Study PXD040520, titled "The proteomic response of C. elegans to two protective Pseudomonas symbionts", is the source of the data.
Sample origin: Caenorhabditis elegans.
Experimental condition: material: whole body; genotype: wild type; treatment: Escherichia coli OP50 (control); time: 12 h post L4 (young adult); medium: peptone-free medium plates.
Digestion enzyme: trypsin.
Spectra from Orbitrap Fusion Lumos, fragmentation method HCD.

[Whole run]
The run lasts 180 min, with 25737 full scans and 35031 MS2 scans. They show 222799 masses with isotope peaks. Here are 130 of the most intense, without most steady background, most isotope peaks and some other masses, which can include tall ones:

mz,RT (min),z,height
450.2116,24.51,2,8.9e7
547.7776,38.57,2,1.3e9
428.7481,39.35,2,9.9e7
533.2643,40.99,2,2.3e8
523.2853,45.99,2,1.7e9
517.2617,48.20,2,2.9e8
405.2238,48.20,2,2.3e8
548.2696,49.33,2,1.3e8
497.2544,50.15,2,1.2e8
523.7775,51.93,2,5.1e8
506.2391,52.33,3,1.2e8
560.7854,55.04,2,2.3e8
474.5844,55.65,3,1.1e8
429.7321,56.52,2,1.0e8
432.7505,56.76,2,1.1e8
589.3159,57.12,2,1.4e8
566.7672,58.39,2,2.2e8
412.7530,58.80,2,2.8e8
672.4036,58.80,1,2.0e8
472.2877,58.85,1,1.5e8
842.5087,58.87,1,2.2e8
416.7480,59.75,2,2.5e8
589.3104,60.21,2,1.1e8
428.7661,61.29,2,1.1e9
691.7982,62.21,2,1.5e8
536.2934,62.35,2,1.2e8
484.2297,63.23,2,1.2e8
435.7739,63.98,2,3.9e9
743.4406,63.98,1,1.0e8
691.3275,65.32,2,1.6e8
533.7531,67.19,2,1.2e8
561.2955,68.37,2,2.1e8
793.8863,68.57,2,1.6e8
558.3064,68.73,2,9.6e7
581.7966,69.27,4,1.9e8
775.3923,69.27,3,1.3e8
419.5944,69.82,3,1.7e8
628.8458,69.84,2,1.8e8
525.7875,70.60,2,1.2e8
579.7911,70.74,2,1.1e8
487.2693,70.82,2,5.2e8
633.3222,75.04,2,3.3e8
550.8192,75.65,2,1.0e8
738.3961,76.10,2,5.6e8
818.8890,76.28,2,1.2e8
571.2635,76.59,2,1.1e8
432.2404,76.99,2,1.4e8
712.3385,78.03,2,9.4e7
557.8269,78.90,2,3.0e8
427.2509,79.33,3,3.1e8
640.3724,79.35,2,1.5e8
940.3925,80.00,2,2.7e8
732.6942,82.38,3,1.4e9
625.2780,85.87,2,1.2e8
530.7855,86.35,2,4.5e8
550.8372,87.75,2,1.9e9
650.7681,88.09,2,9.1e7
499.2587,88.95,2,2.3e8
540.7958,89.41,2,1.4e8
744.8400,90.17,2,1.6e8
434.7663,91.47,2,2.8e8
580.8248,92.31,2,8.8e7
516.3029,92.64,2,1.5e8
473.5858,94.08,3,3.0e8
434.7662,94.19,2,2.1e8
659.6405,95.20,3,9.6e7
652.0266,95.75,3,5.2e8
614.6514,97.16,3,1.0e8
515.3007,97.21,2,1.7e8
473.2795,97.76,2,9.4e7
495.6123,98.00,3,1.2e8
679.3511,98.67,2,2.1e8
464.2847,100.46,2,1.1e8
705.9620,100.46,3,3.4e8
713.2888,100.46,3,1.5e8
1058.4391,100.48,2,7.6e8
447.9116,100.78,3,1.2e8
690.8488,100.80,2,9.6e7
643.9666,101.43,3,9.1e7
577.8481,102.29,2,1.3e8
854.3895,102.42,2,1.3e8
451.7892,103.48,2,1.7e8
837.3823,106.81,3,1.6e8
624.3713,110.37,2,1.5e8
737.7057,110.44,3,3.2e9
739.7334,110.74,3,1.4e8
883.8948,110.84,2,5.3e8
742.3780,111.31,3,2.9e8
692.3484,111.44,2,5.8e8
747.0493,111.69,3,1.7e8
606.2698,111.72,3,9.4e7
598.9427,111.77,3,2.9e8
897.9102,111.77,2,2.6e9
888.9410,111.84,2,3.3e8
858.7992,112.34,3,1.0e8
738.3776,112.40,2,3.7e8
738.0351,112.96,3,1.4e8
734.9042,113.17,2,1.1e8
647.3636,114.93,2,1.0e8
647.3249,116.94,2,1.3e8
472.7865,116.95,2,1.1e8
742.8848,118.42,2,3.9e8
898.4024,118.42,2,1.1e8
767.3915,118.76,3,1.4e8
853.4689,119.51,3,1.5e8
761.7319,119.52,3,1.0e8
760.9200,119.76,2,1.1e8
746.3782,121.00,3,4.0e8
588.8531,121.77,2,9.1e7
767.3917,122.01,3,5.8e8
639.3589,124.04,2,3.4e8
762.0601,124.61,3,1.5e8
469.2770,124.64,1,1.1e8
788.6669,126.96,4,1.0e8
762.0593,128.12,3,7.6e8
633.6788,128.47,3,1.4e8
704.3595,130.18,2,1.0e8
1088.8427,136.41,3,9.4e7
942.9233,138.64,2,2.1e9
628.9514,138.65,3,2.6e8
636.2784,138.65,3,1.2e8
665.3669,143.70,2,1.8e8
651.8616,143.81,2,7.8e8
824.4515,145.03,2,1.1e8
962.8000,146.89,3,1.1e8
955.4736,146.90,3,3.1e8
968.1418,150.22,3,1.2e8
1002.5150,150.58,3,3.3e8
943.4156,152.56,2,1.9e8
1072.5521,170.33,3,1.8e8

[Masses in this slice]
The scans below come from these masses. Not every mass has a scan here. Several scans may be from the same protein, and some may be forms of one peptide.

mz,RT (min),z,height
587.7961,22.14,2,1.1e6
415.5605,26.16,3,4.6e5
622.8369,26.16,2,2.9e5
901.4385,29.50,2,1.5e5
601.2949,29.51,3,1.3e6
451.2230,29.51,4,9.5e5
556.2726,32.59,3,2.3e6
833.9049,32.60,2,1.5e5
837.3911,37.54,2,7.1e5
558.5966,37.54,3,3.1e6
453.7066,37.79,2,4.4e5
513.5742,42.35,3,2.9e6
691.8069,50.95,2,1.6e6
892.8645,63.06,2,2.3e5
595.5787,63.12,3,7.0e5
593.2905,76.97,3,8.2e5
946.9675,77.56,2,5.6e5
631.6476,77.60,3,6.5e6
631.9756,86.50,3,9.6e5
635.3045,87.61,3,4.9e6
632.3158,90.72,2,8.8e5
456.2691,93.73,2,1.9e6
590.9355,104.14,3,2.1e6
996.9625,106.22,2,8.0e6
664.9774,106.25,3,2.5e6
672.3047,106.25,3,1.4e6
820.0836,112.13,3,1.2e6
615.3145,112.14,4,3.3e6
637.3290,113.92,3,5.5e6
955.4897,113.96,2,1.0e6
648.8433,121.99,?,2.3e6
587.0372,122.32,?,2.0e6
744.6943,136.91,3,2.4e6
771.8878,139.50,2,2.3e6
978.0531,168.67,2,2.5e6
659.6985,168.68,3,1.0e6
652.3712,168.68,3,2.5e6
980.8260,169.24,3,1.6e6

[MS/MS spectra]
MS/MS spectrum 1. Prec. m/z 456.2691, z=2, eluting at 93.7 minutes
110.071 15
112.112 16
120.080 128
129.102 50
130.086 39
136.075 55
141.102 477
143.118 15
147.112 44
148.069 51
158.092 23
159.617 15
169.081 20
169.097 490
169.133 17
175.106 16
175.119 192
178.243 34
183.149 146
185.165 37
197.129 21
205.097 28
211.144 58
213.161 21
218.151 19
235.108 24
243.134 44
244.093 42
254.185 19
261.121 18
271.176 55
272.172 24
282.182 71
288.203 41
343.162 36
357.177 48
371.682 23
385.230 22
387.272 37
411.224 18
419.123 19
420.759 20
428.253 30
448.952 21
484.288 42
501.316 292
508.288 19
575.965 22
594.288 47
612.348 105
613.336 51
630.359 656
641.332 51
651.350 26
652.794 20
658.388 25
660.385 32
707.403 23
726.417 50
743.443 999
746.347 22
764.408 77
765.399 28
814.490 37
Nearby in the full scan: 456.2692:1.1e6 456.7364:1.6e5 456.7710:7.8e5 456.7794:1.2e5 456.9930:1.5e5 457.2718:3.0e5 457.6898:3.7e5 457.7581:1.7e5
Peptide matches: {"[+26.0157]-AALENVLR": "85%"}
Protein: Nop domain-containing protein (nol-58, O45012)
What each peak is: a2 (141.102); y1-NH3 (158.092); b2 (169.097); y1 (175.119); int VL-CO (185.165); int VL (213.161); int LE (243.134); int EN (244.093); a3 (254.185); y2-NH3 (271.176); b3 (282.182); y2 (288.203); int ENV (343.162); int LEN (357.177); y3 (387.272); b4 (411.224); y4-NH3 (484.288); y4 (501.316); y5-H2O (612.348); y5-NH3 (613.336); y5 (630.359); y6-NH3 (726.417); y6 (743.443)

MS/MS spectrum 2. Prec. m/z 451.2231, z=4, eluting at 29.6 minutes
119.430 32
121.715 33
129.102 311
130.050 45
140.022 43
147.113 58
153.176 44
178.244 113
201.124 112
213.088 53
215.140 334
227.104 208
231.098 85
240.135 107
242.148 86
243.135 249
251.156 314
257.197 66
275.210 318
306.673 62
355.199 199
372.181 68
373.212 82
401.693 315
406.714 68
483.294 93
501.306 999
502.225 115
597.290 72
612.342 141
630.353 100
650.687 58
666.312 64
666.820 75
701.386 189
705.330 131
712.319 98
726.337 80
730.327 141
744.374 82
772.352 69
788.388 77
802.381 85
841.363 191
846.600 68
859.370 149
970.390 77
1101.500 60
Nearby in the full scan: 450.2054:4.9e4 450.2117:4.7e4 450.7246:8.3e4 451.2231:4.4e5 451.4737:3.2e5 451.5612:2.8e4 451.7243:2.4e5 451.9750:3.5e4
Peptide matches: {"IEEVKEEDEAEPEKK": "99%"}
Protein: Nop domain-containing protein (nol-58, O45012)
What each peak is: y1-H2O (129.102); y1 (147.113); a2 (215.140); int EP (227.104); y4-H2O 2+ (242.148); b2 (243.135); y4 2+ (251.156); y2-H2O (257.197); y2 (275.210); y5-H2O 2+ (306.673); int PEK (355.199); b3 (372.181); y7-H2O 2+ (406.714); y4-H2O (483.294); y4 (501.306); y5-H2O (612.342); y5 (630.353); y6 (701.386); b9 (1101.500)

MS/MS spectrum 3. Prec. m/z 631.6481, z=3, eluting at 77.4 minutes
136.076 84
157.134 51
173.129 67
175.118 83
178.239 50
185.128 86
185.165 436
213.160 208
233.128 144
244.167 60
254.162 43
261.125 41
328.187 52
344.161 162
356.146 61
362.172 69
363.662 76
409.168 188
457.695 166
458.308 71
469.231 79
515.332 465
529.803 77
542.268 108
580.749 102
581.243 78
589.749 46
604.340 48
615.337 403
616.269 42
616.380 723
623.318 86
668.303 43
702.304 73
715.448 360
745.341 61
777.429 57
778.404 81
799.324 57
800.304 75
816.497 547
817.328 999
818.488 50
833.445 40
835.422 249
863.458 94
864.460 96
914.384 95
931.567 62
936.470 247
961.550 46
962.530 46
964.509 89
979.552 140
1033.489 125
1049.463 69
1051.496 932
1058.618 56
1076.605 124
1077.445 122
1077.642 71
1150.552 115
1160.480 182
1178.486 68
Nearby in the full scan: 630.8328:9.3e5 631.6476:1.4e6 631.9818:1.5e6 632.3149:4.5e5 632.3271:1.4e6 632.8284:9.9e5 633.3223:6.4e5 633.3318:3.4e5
Peptide matches: {"RPSSNC[+57.0215]DPYTVTGALVR": "99%"}
Protein: Glutamine synthetase (gln-3, Q9U307)
What each peak is: immonium Y (136.076); int AL-CO (157.134); y1 (175.118); int AL (185.128); int PY-CO (233.128); b2 (254.162); int PY (261.125); int PYT-H2O (344.161); int PYT (362.172); b7 2+ (409.168); b8 2+ (457.695); y4 (458.308); y5 (515.332); y10-H2O 2+ (529.803); b5 (542.268); b10-H2O 2+ (580.749); b10-NH3 2+ (581.243); b10 2+ (589.749); y6 (616.380); b6 (702.304); y7 (715.448); b7-H2O (799.324); b7-NH3 (800.304); y8 (816.497); b7 (817.328); b8 (914.384); y9-H2O (961.550); y9-NH3 (962.530); y9 (979.552); y10 (1076.605); b9 (1077.445); b10-H2O (1160.480); b10 (1178.486)
Likely interfering peptide: LVDTGYPEEIK [z=2] - b2 (213.160); b3 (328.187); y5 (615.337); y6 (778.404); y7 (835.422); y8 (936.470); y9 (1051.496)

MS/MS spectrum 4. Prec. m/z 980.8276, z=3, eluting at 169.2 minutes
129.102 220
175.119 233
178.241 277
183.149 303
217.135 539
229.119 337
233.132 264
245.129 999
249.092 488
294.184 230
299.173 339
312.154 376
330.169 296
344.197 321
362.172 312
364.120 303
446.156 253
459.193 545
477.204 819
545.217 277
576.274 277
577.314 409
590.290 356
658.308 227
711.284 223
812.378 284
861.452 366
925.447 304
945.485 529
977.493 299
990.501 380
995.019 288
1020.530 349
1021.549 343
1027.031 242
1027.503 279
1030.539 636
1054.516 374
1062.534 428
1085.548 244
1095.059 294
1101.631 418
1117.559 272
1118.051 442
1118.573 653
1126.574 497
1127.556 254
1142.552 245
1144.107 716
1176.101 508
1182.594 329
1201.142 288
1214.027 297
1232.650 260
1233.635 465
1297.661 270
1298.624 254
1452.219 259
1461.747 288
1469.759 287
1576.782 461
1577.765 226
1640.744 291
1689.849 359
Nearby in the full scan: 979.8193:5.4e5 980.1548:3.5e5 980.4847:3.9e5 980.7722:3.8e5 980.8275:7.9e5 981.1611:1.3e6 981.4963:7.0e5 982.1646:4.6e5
Peptide matches: {"IDTM[+15.9949]IVQAVSLLDDLDKELNNYVM[+15.9949]R": "99%"}
Protein: Nop domain-containing protein (nol-58, O45012)
What each peak is: y1 (175.119); b2 (229.119); int VQA (299.173); b3-H2O (312.154); b3 (330.169); int DTM[+15.9949] (364.120); b4-H2O (459.193); b4 (477.204); b5 (590.290); y6 (812.378); y7 (925.447); y16-CH4SO 2+ (945.485); y16 2+ (977.493); y8-CH4SO (990.501); y17-CH4SO 2+ (995.019); y17 2+ (1027.031); y18-CH4SO 2+ (1030.539); y8 (1054.516); y18 2+ (1062.534); y19-H2O 2+ (1117.559); y19-NH3 2+ (1118.051); y19 2+ (1126.574); y20-CH4SO 2+ (1144.107); y20 2+ (1176.101); y9 (1182.594); y21 2+ (1232.650); y10-CH4SO (1233.635); y22-NH3 2+ (1297.661); y12-CH4SO (1461.747); y13 (1640.744); y14-CH4SO (1689.849)

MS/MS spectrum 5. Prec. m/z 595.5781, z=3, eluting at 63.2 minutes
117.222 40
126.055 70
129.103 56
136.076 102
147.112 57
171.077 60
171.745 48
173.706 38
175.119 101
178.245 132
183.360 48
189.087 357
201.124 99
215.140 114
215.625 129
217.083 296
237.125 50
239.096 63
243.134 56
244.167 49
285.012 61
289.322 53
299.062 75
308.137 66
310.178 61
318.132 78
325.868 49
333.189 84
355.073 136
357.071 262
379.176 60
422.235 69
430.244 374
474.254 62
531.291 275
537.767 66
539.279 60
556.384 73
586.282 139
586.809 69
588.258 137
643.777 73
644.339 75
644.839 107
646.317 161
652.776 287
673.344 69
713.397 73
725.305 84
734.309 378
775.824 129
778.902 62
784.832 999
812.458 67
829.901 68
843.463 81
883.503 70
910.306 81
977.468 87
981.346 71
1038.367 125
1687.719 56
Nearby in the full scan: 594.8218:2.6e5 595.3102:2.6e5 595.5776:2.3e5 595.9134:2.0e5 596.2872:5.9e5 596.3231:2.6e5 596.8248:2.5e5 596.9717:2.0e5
Peptide matches: {"SETYEYDASADTPASR plus a sodium ion in place of a proton (+21.982 Da), site not determined": "90%"}
Protein: Nop domain-containing protein (nol-58, O45012)
What each peak is: immonium Y (136.076); y1 (175.119); a2 (189.087); y4 2+ (215.625); b2 (217.083); b3 (318.132); y3 (333.189); y4 (430.244); y5 (531.291); y11 2+ (588.258); y12-H2O 2+ (643.777); y6 (646.317); y12 2+ (652.776); y13-H2O 2+ (725.305); y13 2+ (734.309); y14-H2O 2+ (775.824); y14 2+ (784.832); b7 (910.306); b8 (981.346)

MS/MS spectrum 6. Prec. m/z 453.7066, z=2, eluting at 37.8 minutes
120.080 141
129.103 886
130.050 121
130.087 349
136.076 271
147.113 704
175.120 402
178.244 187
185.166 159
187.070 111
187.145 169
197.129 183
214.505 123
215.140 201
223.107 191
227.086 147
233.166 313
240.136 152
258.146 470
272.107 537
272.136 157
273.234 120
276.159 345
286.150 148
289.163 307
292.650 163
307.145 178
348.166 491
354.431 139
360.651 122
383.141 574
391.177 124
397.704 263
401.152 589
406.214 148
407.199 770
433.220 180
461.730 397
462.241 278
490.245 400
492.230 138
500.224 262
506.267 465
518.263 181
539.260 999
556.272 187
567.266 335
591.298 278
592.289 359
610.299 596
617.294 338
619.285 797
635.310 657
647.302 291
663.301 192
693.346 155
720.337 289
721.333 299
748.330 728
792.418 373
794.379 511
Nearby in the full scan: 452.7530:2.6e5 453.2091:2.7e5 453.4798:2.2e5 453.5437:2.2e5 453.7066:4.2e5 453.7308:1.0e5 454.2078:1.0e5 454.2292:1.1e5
Peptide matches: {"C[+39.9949]KEVMEK": "75%"}
Protein: Glutamine synthetase (gln-3, Q9U307), if the peptide is right
What each peak is: y1-H2O (129.103); y1-NH3 (130.087); y1 (147.113); y2-H2O (258.146); b2 (272.107); y2 (276.159); b3-H2O (383.141); b3 (401.152); y3 (407.199); b4 (500.224); y4 (506.267); y5-H2O (617.294); y5 (635.310)

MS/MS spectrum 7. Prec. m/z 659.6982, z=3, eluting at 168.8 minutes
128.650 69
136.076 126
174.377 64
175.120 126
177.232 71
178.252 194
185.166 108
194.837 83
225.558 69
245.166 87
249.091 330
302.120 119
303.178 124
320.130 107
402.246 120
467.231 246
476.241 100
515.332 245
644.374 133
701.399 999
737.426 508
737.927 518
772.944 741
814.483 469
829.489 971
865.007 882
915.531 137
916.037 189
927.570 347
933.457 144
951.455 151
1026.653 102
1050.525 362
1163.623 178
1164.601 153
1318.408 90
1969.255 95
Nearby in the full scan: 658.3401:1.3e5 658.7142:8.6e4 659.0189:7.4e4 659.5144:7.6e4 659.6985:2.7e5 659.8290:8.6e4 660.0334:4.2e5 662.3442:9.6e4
Peptide matches: not identified

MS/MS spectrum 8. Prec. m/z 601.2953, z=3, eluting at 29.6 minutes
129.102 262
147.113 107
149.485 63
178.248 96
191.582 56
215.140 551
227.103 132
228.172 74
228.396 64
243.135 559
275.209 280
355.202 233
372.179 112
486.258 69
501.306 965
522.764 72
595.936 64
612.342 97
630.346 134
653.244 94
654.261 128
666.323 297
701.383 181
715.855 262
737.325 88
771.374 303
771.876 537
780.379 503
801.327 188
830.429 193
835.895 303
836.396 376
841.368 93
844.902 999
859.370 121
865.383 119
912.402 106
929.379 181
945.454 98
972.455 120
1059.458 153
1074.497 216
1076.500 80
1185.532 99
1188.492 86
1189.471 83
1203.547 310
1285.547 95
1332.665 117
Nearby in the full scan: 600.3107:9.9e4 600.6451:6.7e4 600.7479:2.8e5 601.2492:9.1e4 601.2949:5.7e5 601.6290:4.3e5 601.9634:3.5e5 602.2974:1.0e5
The same neutral mass as scan 2, in a different charge state and at about the same time. The peaks in common include scan 2's b2, b3, y1, y2, y4, y5 and y6.
Peptide matches: {"IEEVKEEDEAEPEKK": "99%"}
Protein: Nop domain-containing protein (nol-58, O45012)
What each peak is: y1-H2O (129.102); y1 (147.113); a2 (215.140); int EP (227.103); int VK (228.172); b2 (243.135); y2 (275.209); int PEK (355.202); b3 (372.179); int EEVK (486.258); y4 (501.306); y5-H2O (612.342); y5 (630.346); y11 2+ (666.323); y6 (701.383); y12 2+ (715.855); y13-H2O 2+ (771.374); y13-H2O 2+ 13C (771.876); y13 2+ (780.379); y7 (830.429); y14-H2O 2+ (835.895); y14-NH3 2+ (836.396); y14 2+ (844.902); y8 (945.454); b8 (972.455); y9 (1074.497); y10-H2O (1185.532); y10 (1203.547)

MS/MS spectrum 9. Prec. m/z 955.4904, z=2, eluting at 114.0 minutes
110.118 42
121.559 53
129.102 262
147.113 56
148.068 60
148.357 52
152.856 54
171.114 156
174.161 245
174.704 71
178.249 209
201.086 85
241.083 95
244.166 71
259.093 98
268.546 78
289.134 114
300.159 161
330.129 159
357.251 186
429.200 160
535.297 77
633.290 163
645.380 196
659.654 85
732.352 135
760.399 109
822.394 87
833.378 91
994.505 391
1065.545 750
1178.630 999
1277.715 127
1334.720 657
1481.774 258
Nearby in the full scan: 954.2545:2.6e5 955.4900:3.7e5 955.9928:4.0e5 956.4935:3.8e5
Peptide matches: {"VAEEFGVIASFDC[+57.0215]KPIK": "99%"}
Protein: Glutamine synthetase (gln-3, Q9U307)
What each peak is: y1-H2O (129.102); y1 (147.113); b2 (171.114); int AE (201.086); int EE-H2O (241.083); int EE (259.093); int C[+57.0215]K (289.134); b3 (300.159); int AEE (330.129); y3 (357.251); b4 (429.200); b6 (633.290); y5 (645.380); b7 (732.352); y6 (760.399); y8 (994.505); y9 (1065.545); y10 (1178.630); y12 (1334.720); y13 (1481.774)

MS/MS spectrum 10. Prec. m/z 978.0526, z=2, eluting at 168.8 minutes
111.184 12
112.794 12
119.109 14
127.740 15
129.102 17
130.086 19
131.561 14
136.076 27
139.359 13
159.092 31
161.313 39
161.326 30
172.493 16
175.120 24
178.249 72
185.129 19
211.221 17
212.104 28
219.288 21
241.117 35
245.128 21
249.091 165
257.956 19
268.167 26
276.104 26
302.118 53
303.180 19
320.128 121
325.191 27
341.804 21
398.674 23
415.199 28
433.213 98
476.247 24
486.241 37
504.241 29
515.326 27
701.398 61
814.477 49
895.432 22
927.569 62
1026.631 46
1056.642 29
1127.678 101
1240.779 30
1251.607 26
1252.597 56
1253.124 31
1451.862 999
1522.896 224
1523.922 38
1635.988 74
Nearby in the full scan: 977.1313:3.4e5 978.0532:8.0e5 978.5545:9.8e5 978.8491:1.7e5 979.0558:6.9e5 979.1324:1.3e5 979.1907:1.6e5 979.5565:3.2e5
Peptide matches: {"M[+15.9949]TALAPNLTVLLGELVGAR": "99%"}
Protein: Nop domain-containing protein (nol-58, O45012)
What each peak is: y1 (175.120); int AL (185.129); int PN (212.104); b2 (249.091); b3-H2O (302.118); y3 (303.180); b3 (320.128); int PNL (325.191); b4-H2O (415.199); b4 (433.213); b5-H2O (486.241); b5 (504.241); y5 (515.326); y7 (701.398); y8 (814.477); y9 (927.569); y10 (1026.631); y11 (1127.678); y12 (1240.779); y14 (1451.862); y15 (1522.896); y16 (1635.988)

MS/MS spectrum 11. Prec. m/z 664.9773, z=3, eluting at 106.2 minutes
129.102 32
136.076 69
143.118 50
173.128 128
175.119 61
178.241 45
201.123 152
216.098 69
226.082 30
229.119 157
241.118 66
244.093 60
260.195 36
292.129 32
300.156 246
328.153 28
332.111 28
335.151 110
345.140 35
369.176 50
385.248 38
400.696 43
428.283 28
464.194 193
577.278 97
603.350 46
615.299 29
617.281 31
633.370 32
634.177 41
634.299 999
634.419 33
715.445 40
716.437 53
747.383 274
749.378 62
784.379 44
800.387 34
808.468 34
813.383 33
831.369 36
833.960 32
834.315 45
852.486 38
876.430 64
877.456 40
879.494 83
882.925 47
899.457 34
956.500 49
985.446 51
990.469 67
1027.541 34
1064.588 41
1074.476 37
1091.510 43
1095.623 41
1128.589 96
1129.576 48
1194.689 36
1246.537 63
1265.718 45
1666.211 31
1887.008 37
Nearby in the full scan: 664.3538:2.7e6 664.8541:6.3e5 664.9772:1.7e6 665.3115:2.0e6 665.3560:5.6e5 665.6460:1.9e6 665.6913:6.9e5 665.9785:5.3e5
Peptide matches: {"IDALSDESATNEIGIEC[+57.0215]R": "99%"}
Protein: Nop domain-containing protein (nol-58, O45012)
What each peak is: y1 (175.119); a2 (201.123); int TN (216.098); int NE-H2O (226.082); b2 (229.119); int NE (244.093); b3 (300.156); int SDE (332.111); y2 (335.151); int TNE (345.140); y3 (464.194); y4 (577.278); b6 (615.299); y5 (634.299); y6 (747.383); b8 (831.369); y7 (876.430); b10-H2O (985.446); y8 (990.469); y9 (1091.510); b12 (1246.537)

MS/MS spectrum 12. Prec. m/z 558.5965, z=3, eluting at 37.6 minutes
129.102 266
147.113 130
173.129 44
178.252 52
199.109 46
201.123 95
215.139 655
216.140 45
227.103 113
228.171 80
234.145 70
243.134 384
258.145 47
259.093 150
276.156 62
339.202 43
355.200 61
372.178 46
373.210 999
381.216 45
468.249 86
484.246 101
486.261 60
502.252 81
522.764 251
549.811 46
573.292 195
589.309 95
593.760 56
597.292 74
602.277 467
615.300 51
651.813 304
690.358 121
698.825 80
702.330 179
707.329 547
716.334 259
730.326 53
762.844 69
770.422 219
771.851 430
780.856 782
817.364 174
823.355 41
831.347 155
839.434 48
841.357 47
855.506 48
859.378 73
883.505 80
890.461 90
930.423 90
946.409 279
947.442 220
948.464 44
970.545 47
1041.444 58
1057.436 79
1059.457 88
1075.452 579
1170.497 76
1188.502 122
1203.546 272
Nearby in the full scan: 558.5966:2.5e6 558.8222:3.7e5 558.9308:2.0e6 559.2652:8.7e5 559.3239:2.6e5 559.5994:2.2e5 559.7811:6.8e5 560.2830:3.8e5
Compared with scan 2, the neutral mass is about 128.10 Da lighter. Shared peaks include scan 2's b2, b3 and y1. Moved by the same mass: that scan's y4 to 373.210 (y3 here), y5 to 502.252 (y4 here), y6 to 573.292 (y5 here).
Peptide matches: {"IEEVKEEDEAEPEK": "99%"}
Protein: Nop domain-containing protein (nol-58, O45012)
What each peak is: y1-H2O (129.102); y1 (147.113); int EP-CO (199.109); a2 (215.139); a2 13C (216.140); int EP (227.103); int VK (228.171); b2 (243.134); y2-H2O (258.145); int EE (259.093); y2 (276.156); y3-H2O (355.200); b3 (372.178); y3 (373.210); y4-H2O (484.246); int EEVK (486.261); y4 (502.252); y5 (573.292); y10-NH3 2+ (593.760); y10 2+ (602.277); y11 2+ (651.813); y6 (702.330); y12-H2O 2+ (707.329); y12 2+ (716.334); y13-H2O 2+ (771.851); y13 2+ (780.856); y7 (817.364); y8 (946.409); y9-H2O (1057.436); y9 (1075.452); y10 (1203.546)

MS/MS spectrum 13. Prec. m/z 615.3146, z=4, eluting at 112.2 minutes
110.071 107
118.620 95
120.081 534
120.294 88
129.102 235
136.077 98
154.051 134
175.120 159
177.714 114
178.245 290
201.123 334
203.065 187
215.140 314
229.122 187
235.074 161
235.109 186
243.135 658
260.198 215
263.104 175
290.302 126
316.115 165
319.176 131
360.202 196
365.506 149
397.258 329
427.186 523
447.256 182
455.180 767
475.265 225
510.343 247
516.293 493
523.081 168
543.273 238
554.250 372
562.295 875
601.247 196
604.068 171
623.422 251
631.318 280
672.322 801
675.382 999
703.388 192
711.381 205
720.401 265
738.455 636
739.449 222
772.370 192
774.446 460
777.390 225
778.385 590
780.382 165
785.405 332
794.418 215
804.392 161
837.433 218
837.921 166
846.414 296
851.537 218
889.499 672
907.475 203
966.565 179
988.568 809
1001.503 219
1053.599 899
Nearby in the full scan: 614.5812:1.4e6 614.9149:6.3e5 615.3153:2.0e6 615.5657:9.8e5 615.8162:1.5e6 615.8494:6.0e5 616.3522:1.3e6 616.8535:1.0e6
Peptide matches: {"VKEDAEISM[+15.9949]GTDISDIDLIHIK": "99%"}
Protein: Nop domain-containing protein (nol-58, O45012)
What each peak is: immonium H (110.071); y1-H2O (129.102); y2 (260.198); int EDA (316.115); y3 (397.258); y4 (510.343); b5 (543.273); y5 (623.422); b6 (672.322); y13-H2O 2+ (711.381); y13 2+ (720.401); y6 (738.455); b7 (785.405); y15 2+ (837.433); y7 (851.537); y8 (966.565); y9 (1053.599)

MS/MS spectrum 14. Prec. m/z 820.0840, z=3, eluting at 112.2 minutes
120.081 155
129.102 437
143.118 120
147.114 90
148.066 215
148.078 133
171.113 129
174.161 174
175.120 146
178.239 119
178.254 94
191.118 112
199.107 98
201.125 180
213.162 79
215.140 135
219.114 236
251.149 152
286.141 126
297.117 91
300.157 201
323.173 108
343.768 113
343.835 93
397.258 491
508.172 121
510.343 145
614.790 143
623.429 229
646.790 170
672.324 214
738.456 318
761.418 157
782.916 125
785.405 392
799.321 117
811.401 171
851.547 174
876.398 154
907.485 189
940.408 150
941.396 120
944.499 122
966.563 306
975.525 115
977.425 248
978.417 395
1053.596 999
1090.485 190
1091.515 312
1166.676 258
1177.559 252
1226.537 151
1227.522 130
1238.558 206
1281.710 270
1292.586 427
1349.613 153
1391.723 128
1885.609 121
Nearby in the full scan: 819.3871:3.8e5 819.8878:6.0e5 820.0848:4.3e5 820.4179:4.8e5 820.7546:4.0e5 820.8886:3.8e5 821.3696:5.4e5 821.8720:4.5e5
Same neutral mass as scan 13, in a different charge state and at about the same time. The peaks in common include scan 13's b7, y3, y4, y5, y6, y7, y8 and y9.
Peptide matches: {"VKEDAEISM[+15.9949]GTDISDIDLIHIK": "99%"}
Protein: Nop domain-containing protein (nol-58, O45012)
What each peak is: y1-H2O (129.102); y1 (147.114); int IS (201.125); y3 (397.258); y4 (510.343); y5 (623.429); b12 2+ (646.790); b6 (672.324); y6 (738.456); b7 (785.405); y7 (851.547); y8 (966.563); y9 (1053.596); b20-NH3 2+ (1091.515); y10 (1166.676); b11 (1177.559); y11 (1281.710); b12 (1292.586)

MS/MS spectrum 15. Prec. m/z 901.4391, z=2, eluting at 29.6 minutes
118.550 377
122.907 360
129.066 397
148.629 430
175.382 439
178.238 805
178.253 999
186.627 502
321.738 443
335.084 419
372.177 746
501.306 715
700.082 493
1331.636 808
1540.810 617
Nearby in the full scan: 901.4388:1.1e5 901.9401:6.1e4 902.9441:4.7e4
Against scan 12, the neutral mass is about 128.10 Da heavier. The peaks in common include scan 12's b3. Shifted by that mass: that scan's y3 to 501.306 (y4 here), y10 to 1331.636 (y11 here).
Peptide matches: {"IEEVKEEDEAEPEKK": "60%"}
Protein: Nop domain-containing protein (nol-58, O45012), if the peptide is right
What each peak is: b3 (372.177); y4 (501.306); y11 (1331.636)

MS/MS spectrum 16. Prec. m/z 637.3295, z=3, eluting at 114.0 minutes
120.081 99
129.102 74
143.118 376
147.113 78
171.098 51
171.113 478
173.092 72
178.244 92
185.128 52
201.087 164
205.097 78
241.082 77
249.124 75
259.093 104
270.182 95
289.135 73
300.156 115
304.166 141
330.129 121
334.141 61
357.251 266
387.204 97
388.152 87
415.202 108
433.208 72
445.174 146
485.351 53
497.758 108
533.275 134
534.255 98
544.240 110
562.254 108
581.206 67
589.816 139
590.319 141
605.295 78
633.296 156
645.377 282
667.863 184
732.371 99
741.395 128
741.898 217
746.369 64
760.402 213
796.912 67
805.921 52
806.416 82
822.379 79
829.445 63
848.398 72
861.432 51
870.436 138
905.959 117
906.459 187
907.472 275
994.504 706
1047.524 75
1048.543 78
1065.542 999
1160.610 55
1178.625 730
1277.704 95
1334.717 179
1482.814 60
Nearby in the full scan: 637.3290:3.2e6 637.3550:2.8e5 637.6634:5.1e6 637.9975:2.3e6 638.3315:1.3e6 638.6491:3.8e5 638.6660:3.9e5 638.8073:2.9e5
Same neutral mass as scan 9, at another charge and at about the same time. The peaks in common include that scan's y1, y3, y5, y6, y8, y9, y10 and y12.
Peptide matches: {"VAEEFGVIASFDC[+57.0215]KPIK": "99%"}
Protein: Glutamine synthetase (gln-3, Q9U307)
What each peak is: immonium F (120.081); y1-H2O (129.102); a2 (143.118); y1 (147.113); b2 (171.113); int AE-CO (173.092); int IA (185.128); int AE (201.087); int FG (205.097); int EE-H2O (241.082); int EE (259.093); int GVI (270.182); int C[+57.0215]K (289.135); b3 (300.156); int FGV (304.166); int AEE (330.129); int EFG (334.141); y3 (357.251); int EFGV (433.208); y4 (485.351); y8 2+ (497.758); y9 2+ (533.275); y10 2+ (589.816); y10 2+ 13C (590.319); a6 (605.295); b6 (633.296); y5 (645.377); y12 2+ (667.863); y13 2+ (741.395); y13 2+ 13C (741.898); y6 (760.402); y14-H2O 2+ (796.912); y14 2+ (805.921); y14 2+ 13C (806.416); y15-H2O 2+ (861.432); y15 2+ (870.436); y16 2+ (905.959); y16 2+ 13C (906.459); y7 (907.472); y8 (994.504); y9-H2O (1047.524); y9 (1065.542); y10-H2O (1160.610); y10 (1178.625); y11 (1277.704); y12 (1334.717)

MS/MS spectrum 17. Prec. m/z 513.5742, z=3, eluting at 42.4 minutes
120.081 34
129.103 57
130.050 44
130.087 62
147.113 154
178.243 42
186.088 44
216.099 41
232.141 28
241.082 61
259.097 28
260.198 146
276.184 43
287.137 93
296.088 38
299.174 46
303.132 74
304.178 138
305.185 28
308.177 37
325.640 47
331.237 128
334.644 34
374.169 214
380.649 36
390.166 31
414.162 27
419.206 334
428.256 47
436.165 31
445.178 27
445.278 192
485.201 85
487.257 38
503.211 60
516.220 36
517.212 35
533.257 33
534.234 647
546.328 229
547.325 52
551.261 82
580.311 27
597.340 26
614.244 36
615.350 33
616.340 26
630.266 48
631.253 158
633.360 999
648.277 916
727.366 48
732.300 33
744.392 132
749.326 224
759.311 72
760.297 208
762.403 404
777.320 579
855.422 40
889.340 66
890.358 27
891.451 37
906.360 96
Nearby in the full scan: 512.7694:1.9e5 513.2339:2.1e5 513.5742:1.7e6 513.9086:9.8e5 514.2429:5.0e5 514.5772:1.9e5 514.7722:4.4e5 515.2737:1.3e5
Peptide matches: {"RFDDNEESTNAIK": "99%"}
Protein: Nop domain-containing protein (nol-58, O45012)
What each peak is: immonium F (120.081); y1-H2O (129.103); y1-NH3 (130.087); y1 (147.113); int NA (186.088); int TN (216.099); y2 (260.198); a2 (276.184); int TNA (287.137); int NAI (299.174); int STN (303.132); b2 (304.178); y6-H2O 2+ (308.177); y3 (331.237); int STNA (374.169); b6-NH3 2+ (380.649); b3 (419.206); y4-NH3 (428.256); y4 (445.278); b4-H2O (516.220); b4-NH3 (517.212); b4 (534.234); y5 (546.328); y6-H2O (615.350); y6-NH3 (616.340); b5-H2O (630.266); b5-NH3 (631.253); y6 (633.360); b5 (648.277); y7-H2O (744.392); a6 (749.326); b6-H2O (759.311); b6-NH3 (760.297); y7 (762.403); b6 (777.320); b7-NH3 (889.340); y8 (891.451); b7 (906.360)

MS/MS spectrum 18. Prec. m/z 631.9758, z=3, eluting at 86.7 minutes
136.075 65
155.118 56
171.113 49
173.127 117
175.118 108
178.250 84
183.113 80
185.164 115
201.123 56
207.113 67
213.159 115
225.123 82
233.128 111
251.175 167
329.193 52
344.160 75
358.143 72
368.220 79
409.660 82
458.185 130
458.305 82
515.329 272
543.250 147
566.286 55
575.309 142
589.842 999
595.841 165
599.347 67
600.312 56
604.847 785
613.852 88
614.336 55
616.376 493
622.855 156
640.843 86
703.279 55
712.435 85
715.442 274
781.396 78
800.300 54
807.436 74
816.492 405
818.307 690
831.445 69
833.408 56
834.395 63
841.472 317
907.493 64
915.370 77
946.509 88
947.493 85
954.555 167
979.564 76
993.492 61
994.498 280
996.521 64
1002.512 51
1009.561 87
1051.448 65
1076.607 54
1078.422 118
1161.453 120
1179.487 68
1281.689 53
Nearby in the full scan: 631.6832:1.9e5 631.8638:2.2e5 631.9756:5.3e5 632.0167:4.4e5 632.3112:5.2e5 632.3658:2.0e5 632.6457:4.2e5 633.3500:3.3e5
Relative to scan 3, the neutral mass is about 0.98 Da heavier. Recurring here: scan 3's y1, y4, y5, y6, y7, y8, y9 and y10. Shifted by that mass, divided by the ion's charge: that scan's b5 to 543.250, b6 to 703.279, b7 to 818.307, b7 2+ to 409.660, b8 to 915.370.
Peptide matches: {"RPSSN[+0.9840]C[+57.0215]DPYTVTGALVR": "95%"}
Protein: Glutamine synthetase (gln-3, Q9U307)
What each peak is: immonium Y (136.075); y1 (175.118); b7 2+ (409.660); b8 2+ (458.185); y4 (458.305); y5 (515.329); b5 (543.250); y6-NH3 (599.347); y6 (616.376); b6 (703.279); y7 (715.442); b7-H2O (800.300); y8 (816.492); b7 (818.307); b8 (915.370); y9 (979.564); y10 (1076.607); b9 (1078.422); b10-H2O (1161.453); b10 (1179.487)

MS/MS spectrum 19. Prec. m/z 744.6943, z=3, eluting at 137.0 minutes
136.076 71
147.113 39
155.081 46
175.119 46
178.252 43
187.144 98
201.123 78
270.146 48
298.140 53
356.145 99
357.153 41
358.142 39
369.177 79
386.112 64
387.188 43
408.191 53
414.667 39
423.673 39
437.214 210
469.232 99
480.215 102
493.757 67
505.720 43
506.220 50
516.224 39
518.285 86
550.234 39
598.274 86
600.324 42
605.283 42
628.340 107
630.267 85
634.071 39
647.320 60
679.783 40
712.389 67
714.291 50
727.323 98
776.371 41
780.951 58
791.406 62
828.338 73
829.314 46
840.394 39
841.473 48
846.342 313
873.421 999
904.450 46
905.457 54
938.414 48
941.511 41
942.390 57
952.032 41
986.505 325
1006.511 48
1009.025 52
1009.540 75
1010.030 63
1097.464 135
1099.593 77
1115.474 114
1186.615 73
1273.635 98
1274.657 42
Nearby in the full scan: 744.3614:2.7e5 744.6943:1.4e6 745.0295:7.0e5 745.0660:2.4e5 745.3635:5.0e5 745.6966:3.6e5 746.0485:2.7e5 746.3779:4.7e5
Peptide matches: {"QNC[+57.0215]INTDLSSILPEELEEK": "99%"}
Protein: Nop domain-containing protein (nol-58, O45012)
What each peak is: y1 (147.113); int LS (201.123); int PEE (356.145); b3-NH3 (386.112); y3-H2O (387.188); y7 2+ (437.214); int LPEE (469.232); y8 2+ (493.757); b4 (516.224); y4 (518.285); int PEELE (598.274); b5 (630.267); y5 (647.320); b6-NH3 (714.291); y6 (776.371); b7-H2O (828.338); b7-NH3 (829.314); b7 (846.342); y7 (873.421); b8-NH3 (942.390); y8 (986.505); y9 (1099.593); b10-H2O (1115.474); y10 (1186.615)

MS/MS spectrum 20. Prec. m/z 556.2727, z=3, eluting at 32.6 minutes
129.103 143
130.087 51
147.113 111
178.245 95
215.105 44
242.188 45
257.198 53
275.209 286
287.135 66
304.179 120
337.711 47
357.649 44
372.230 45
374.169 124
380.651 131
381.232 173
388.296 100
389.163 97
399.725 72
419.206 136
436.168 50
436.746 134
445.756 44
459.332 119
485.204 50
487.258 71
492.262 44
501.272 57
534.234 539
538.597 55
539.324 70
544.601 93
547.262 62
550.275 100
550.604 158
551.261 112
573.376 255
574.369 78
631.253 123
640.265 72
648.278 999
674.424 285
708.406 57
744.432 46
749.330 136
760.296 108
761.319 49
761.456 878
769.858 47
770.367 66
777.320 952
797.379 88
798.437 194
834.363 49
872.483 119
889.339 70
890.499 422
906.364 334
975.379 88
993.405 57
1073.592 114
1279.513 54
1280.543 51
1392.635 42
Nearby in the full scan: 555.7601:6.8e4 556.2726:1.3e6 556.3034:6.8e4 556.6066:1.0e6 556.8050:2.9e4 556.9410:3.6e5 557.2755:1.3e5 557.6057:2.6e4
Against scan 17, the neutral mass is about 128.10 Da heavier. The peaks in common include that scan's b2, b3, b4, b5, b6, b7 and y1. Shifted by that mass: scan 17's y2 to 388.296 (y3 here), y3 to 459.332 (y4 here), y4 to 573.376 (y5 here), y5 to 674.424 (y6 here), y6 to 761.456 (y7 here).
Peptide matches: {"RFDDNEESTNAIKK": "99%"}
Protein: Nop domain-containing protein (nol-58, O45012)
What each peak is: y1-H2O (129.103); y1-NH3 (130.087); y1 (147.113); int IK (242.188); y2-H2O (257.198); y2 (275.209); int TNA (287.135); b2 (304.179); y7-H2O 2+ (372.230); int STNA (374.169); b6-NH3 2+ (380.651); y7 2+ (381.232); y3 (388.296); b6 2+ (389.163); b3 (419.206); y8-H2O 2+ (436.746); y8 2+ (445.756); y4 (459.332); y9-H2O 2+ (501.272); b4 (534.234); prec-H2O 3+ (550.275); prec-NH3 3+ (550.604); y5 (573.376); b5-NH3 (631.253); b11 2+ (640.265); b5 (648.278); y6 (674.424); y7-NH3 (744.432); a6 (749.330); b6-NH3 (760.296); y7 (761.456); b6 (777.320); y8-H2O (872.483); b7-NH3 (889.339); y8 (890.499); b7 (906.364); b8-H2O (975.379); b8 (993.405)

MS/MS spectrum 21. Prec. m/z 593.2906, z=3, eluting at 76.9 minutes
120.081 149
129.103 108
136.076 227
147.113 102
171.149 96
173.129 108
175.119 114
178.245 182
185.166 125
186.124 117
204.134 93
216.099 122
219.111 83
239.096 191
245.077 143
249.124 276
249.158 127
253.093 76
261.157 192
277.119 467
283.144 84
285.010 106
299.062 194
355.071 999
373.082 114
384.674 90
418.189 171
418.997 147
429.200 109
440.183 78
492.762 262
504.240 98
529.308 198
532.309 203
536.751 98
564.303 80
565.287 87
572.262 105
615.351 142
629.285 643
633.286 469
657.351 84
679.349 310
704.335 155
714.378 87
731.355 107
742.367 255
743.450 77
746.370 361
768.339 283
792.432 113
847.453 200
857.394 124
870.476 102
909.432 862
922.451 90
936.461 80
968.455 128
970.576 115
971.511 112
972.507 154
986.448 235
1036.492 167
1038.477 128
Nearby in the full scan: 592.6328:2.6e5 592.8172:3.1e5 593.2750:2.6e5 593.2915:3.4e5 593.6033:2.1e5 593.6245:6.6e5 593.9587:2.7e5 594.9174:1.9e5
Peptide matches: {"M[+15.9949]RNPGGIDEIM[+15.9949]SAINK": "99%"}
Protein: Glutamine synthetase (gln-3, Q9U307)
What each peak is: y1-H2O (129.103); y1 (147.113); y2 (261.157); b3 (418.189); b8 2+ (429.200); y5 (532.309); b6-CH4SO (565.287); b5 (572.262); y6-CH4SO (615.351); b6 (629.285); y6 (679.349); a7 (714.378); b7 (742.367); y7 (792.432); b8 (857.394); y9-CH4SO (972.507); b9 (986.448); y9 (1036.492)

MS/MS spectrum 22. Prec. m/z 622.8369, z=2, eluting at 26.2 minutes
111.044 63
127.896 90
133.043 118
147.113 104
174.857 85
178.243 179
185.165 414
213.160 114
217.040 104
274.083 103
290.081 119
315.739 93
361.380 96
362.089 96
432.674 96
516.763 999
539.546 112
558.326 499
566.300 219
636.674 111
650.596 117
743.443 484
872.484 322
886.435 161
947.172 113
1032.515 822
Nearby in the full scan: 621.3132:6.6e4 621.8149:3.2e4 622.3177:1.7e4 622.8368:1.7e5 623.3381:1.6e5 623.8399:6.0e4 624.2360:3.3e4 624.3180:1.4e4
Peptide matches: {"LVC[+57.0215]EGKPASGVK": "99%"}
Protein: Transthyretin-like protein 2 (ttr-2, P34500)
What each peak is: immonium C(cam) (133.043); y1 (147.113); a2 (185.165); b2 (213.160); int C[+57.0215]E (290.081); y10 2+ (516.763); y6 (558.326); y11 2+ (566.300); y8 (743.443); y9 (872.484); y10 (1032.515)

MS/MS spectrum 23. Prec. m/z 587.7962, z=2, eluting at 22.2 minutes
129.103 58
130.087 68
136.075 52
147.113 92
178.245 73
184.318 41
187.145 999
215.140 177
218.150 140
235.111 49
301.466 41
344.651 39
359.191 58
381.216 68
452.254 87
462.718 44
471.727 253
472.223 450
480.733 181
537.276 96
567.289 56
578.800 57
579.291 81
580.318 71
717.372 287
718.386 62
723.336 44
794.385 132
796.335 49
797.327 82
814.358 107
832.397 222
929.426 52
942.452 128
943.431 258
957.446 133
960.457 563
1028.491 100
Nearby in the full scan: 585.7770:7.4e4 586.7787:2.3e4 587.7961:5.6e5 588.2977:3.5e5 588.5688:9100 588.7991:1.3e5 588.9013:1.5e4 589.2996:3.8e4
Peptide matches: {"TIQDHQAYAK": "99%"}
Protein: Nop domain-containing protein (nol-58, O45012)
What each peak is: y1-H2O (129.103); y1-NH3 (130.087); immonium Y (136.075); y1 (147.113); a2 (187.145); b2 (215.140); y2 (218.150); int AY (235.111); y6 2+ (359.191); y3 (381.216); y4 (452.254); y8-H2O 2+ (471.727); y8-NH3 2+ (472.223); y8 2+ (480.733); y9 2+ (537.276); prec-H2O 2+ (578.800); prec-NH3 2+ (579.291); y5 (580.318); y6 (717.372); b6 (723.336); b7 (794.385); y7 (832.397); y8-H2O (942.452); y8-NH3 (943.431); b8 (957.446); y8 (960.457); b9 (1028.491)

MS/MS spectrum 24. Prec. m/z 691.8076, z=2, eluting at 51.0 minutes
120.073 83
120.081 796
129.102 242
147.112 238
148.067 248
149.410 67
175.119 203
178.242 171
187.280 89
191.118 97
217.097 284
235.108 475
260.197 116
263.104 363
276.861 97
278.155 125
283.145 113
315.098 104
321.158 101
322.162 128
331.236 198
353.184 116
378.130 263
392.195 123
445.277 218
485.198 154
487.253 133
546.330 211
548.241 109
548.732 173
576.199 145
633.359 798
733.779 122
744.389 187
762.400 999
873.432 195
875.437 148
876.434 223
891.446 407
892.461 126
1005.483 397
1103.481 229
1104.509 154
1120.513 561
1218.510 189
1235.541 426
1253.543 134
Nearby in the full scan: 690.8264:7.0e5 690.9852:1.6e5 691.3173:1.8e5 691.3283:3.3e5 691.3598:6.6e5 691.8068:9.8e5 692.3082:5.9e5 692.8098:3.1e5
Against scan 17, this peptide measures about 156.10 Da lighter. Shared peaks include scan 17's y1, y2, y3, y4, y5, y6, y7 and y8. Moved by the same mass: that scan's b3 to 263.104 (b2 here), b4 to 378.130 (b3 here).
Peptide matches: {"FDDNEESTNAIK": "99%"}
Protein: Nop domain-containing protein (nol-58, O45012)
What each peak is: immonium F (120.081); y1-H2O (129.102); y1 (147.112); a2 (235.108); y2 (260.197); b2 (263.104); y3 (331.236); b3 (378.130); y4 (445.277); y5 (546.330); y6 (633.359); y7-H2O (744.389); y7 (762.400); y8-H2O (873.432); y8 (891.446); y9 (1005.483); y10-NH3 (1103.481); y10 (1120.513); b11-H2O (1218.510); y11 (1235.541)

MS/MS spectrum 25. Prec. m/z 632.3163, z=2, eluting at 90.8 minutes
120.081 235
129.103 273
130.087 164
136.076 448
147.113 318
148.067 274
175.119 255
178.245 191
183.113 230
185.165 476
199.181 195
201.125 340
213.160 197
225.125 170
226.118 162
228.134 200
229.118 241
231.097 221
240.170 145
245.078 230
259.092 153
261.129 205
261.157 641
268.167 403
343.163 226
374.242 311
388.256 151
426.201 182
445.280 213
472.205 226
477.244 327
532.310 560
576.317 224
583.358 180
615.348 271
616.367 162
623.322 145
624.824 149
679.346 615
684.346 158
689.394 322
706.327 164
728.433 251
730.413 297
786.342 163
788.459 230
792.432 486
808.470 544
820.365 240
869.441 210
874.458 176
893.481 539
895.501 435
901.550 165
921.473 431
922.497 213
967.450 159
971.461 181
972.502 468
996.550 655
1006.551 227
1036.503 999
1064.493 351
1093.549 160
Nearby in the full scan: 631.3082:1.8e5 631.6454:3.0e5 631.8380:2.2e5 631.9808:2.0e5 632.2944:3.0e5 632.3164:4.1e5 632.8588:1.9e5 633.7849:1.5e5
Relative to scan 21, the neutral mass is about 514.23 Da lighter. Shared peaks include scan 21's y1, y2, y5, y6, y7 and y9. Moved by the same mass: scan 21's b7 to 228.134 (b3 here), b8 to 343.163 (b4 here), b9 to 472.205 (b5 here).
Peptide matches: {"GGIDEIM[+15.9949]SAINK": "99%"}
Protein: Glutamine synthetase (gln-3, Q9U307)
What each peak is: y1-H2O (129.103); y1-NH3 (130.087); y1 (147.113); b3 (228.134); y2 (261.157); b4 (343.163); y3 (374.242); y4 (445.280); b5 (472.205); y5 (532.310); y6-CH4SO (615.348); y6 (679.346); y7-CH4SO (728.433); y7 (792.432); y8 (921.473); y9-CH4SO (972.502); y9 (1036.503)

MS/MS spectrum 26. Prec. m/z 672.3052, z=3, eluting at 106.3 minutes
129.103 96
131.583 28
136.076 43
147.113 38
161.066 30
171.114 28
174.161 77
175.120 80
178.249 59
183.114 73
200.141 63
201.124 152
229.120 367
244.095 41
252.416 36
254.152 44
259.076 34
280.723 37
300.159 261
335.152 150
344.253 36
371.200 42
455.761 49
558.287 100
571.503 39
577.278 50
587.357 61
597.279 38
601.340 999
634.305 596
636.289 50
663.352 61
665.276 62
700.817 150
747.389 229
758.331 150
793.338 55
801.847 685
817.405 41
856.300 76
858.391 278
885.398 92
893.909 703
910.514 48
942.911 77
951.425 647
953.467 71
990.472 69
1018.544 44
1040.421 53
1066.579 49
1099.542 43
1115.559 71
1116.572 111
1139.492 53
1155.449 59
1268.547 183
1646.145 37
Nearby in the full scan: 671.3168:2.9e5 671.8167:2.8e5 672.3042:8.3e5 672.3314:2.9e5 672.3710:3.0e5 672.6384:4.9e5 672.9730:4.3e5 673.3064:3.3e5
Relative to scan 11, the neutral mass is about 21.98 Da heavier. The peaks in common include scan 11's b2, b3, y1, y2, y4, y5, y6 and y8. Moved by the same mass: that scan's b12 to 1268.547.
Peptide matches: {"IDALSDESATNEIGIEC[+57.0215]R with a sodium ion in place of a proton (+21.982 Da) (unlocalised)": "90%"}
Protein: Nop domain-containing protein (nol-58, O45012)
What each peak is: int IG (171.114); y1 (175.120); a2 (201.124); b2 (229.120); int NE (244.095); b3 (300.159); y2 (335.152); y4 (577.278); y5 (634.305); y12 2+ (700.817); y6 (747.389); y13 2+ (758.331); y14-NH3 2+ (793.338); y14 2+ (801.847); y15 2+ (858.391); y16-NH3 2+ (885.398); y16 2+ (893.909); y17-NH3 2+ (942.911); y17 2+ (951.425); y8 (990.472); b11 (1139.492); b12 (1268.547)

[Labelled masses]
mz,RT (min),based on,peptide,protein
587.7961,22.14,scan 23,TIQDHQAYAK,nol-58
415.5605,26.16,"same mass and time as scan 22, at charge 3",LVC[+57.0215]EGKPASGVK,ttr-2
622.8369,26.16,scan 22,LVC[+57.0215]EGKPASGVK,ttr-2
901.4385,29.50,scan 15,IEEVKEEDEAEPEKK (uncertain),"nol-58, if the peptide is right"
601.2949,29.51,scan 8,IEEVKEEDEAEPEKK,nol-58
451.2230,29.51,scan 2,IEEVKEEDEAEPEKK,nol-58
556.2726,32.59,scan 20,RFDDNEESTNAIKK,nol-58
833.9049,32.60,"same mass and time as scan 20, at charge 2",RFDDNEESTNAIKK,nol-58
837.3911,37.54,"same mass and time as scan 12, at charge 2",IEEVKEEDEAEPEK,nol-58
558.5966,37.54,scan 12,IEEVKEEDEAEPEK,nol-58
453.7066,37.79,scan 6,C[+39.9949]KEVMEK (uncertain),"gln-3, if the peptide is right"
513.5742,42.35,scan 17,RFDDNEESTNAIK,nol-58
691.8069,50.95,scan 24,FDDNEESTNAIK,nol-58
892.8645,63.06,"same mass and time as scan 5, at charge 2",SETYEYDASADTPASR with a sodium ion in place of a proton (+21.982 Da); the site is not settled,nol-58
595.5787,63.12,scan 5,"SETYEYDASADTPASR plus a sodium ion in place of a proton (+21.982 Da), site not determined",nol-58
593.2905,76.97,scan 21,M[+15.9949]RNPGGIDEIM[+15.9949]SAINK,gln-3
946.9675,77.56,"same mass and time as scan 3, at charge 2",RPSSNC[+57.0215]DPYTVTGALVR,gln-3
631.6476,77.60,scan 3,RPSSNC[+57.0215]DPYTVTGALVR,gln-3
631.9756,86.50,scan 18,RPSSN[+0.9840]C[+57.0215]DPYTVTGALVR,gln-3
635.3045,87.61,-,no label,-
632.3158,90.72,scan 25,GGIDEIM[+15.9949]SAINK,gln-3
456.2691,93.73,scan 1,[+26.0157]-AALENVLR,nol-58
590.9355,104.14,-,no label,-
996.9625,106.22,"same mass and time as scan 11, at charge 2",IDALSDESATNEIGIEC[+57.0215]R,nol-58
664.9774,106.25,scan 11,IDALSDESATNEIGIEC[+57.0215]R,nol-58
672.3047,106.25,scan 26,"IDALSDESATNEIGIEC[+57.0215]R and a sodium ion in place of a proton (+21.982 Da), position not fixed by the fragments",nol-58
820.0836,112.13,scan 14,VKEDAEISM[+15.9949]GTDISDIDLIHIK,nol-58
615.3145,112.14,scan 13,VKEDAEISM[+15.9949]GTDISDIDLIHIK,nol-58
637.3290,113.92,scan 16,VAEEFGVIASFDC[+57.0215]KPIK,gln-3
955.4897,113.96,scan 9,VAEEFGVIASFDC[+57.0215]KPIK,gln-3
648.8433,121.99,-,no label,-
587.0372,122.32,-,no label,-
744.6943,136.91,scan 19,QNC[+57.0215]INTDLSSILPEELEEK,nol-58
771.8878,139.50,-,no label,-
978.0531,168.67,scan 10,M[+15.9949]TALAPNLTVLLGELVGAR,nol-58
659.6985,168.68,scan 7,no label,-
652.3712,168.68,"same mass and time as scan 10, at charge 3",M[+15.9949]TALAPNLTVLLGELVGAR,nol-58
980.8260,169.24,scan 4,IDTM[+15.9949]IVQAVSLLDDLDKELNNYVM[+15.9949]R,nol-58

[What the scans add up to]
- Scans 1, 2, 4, 5, 8, 10, 11, 12, 13, 14, 17, 19, 20, 23, 24 and 26: 13 peptides of Nop domain-containing protein (nol-58, O45012). These scans cover residues 156-180, 195-204, 213-253, 277-295, 370-395, 420-435, 439-452 and 455-469 of its 487 residues. Scan 15 may belong here too.
- Scans 3, 9, 16, 18, 21 and 25: 4 peptides of Glutamine synthetase (gln-3, Q9U307). These scans cover residues 233-249, 266-281 and 346-362 of its 388 residues. Scan 6 may belong here too.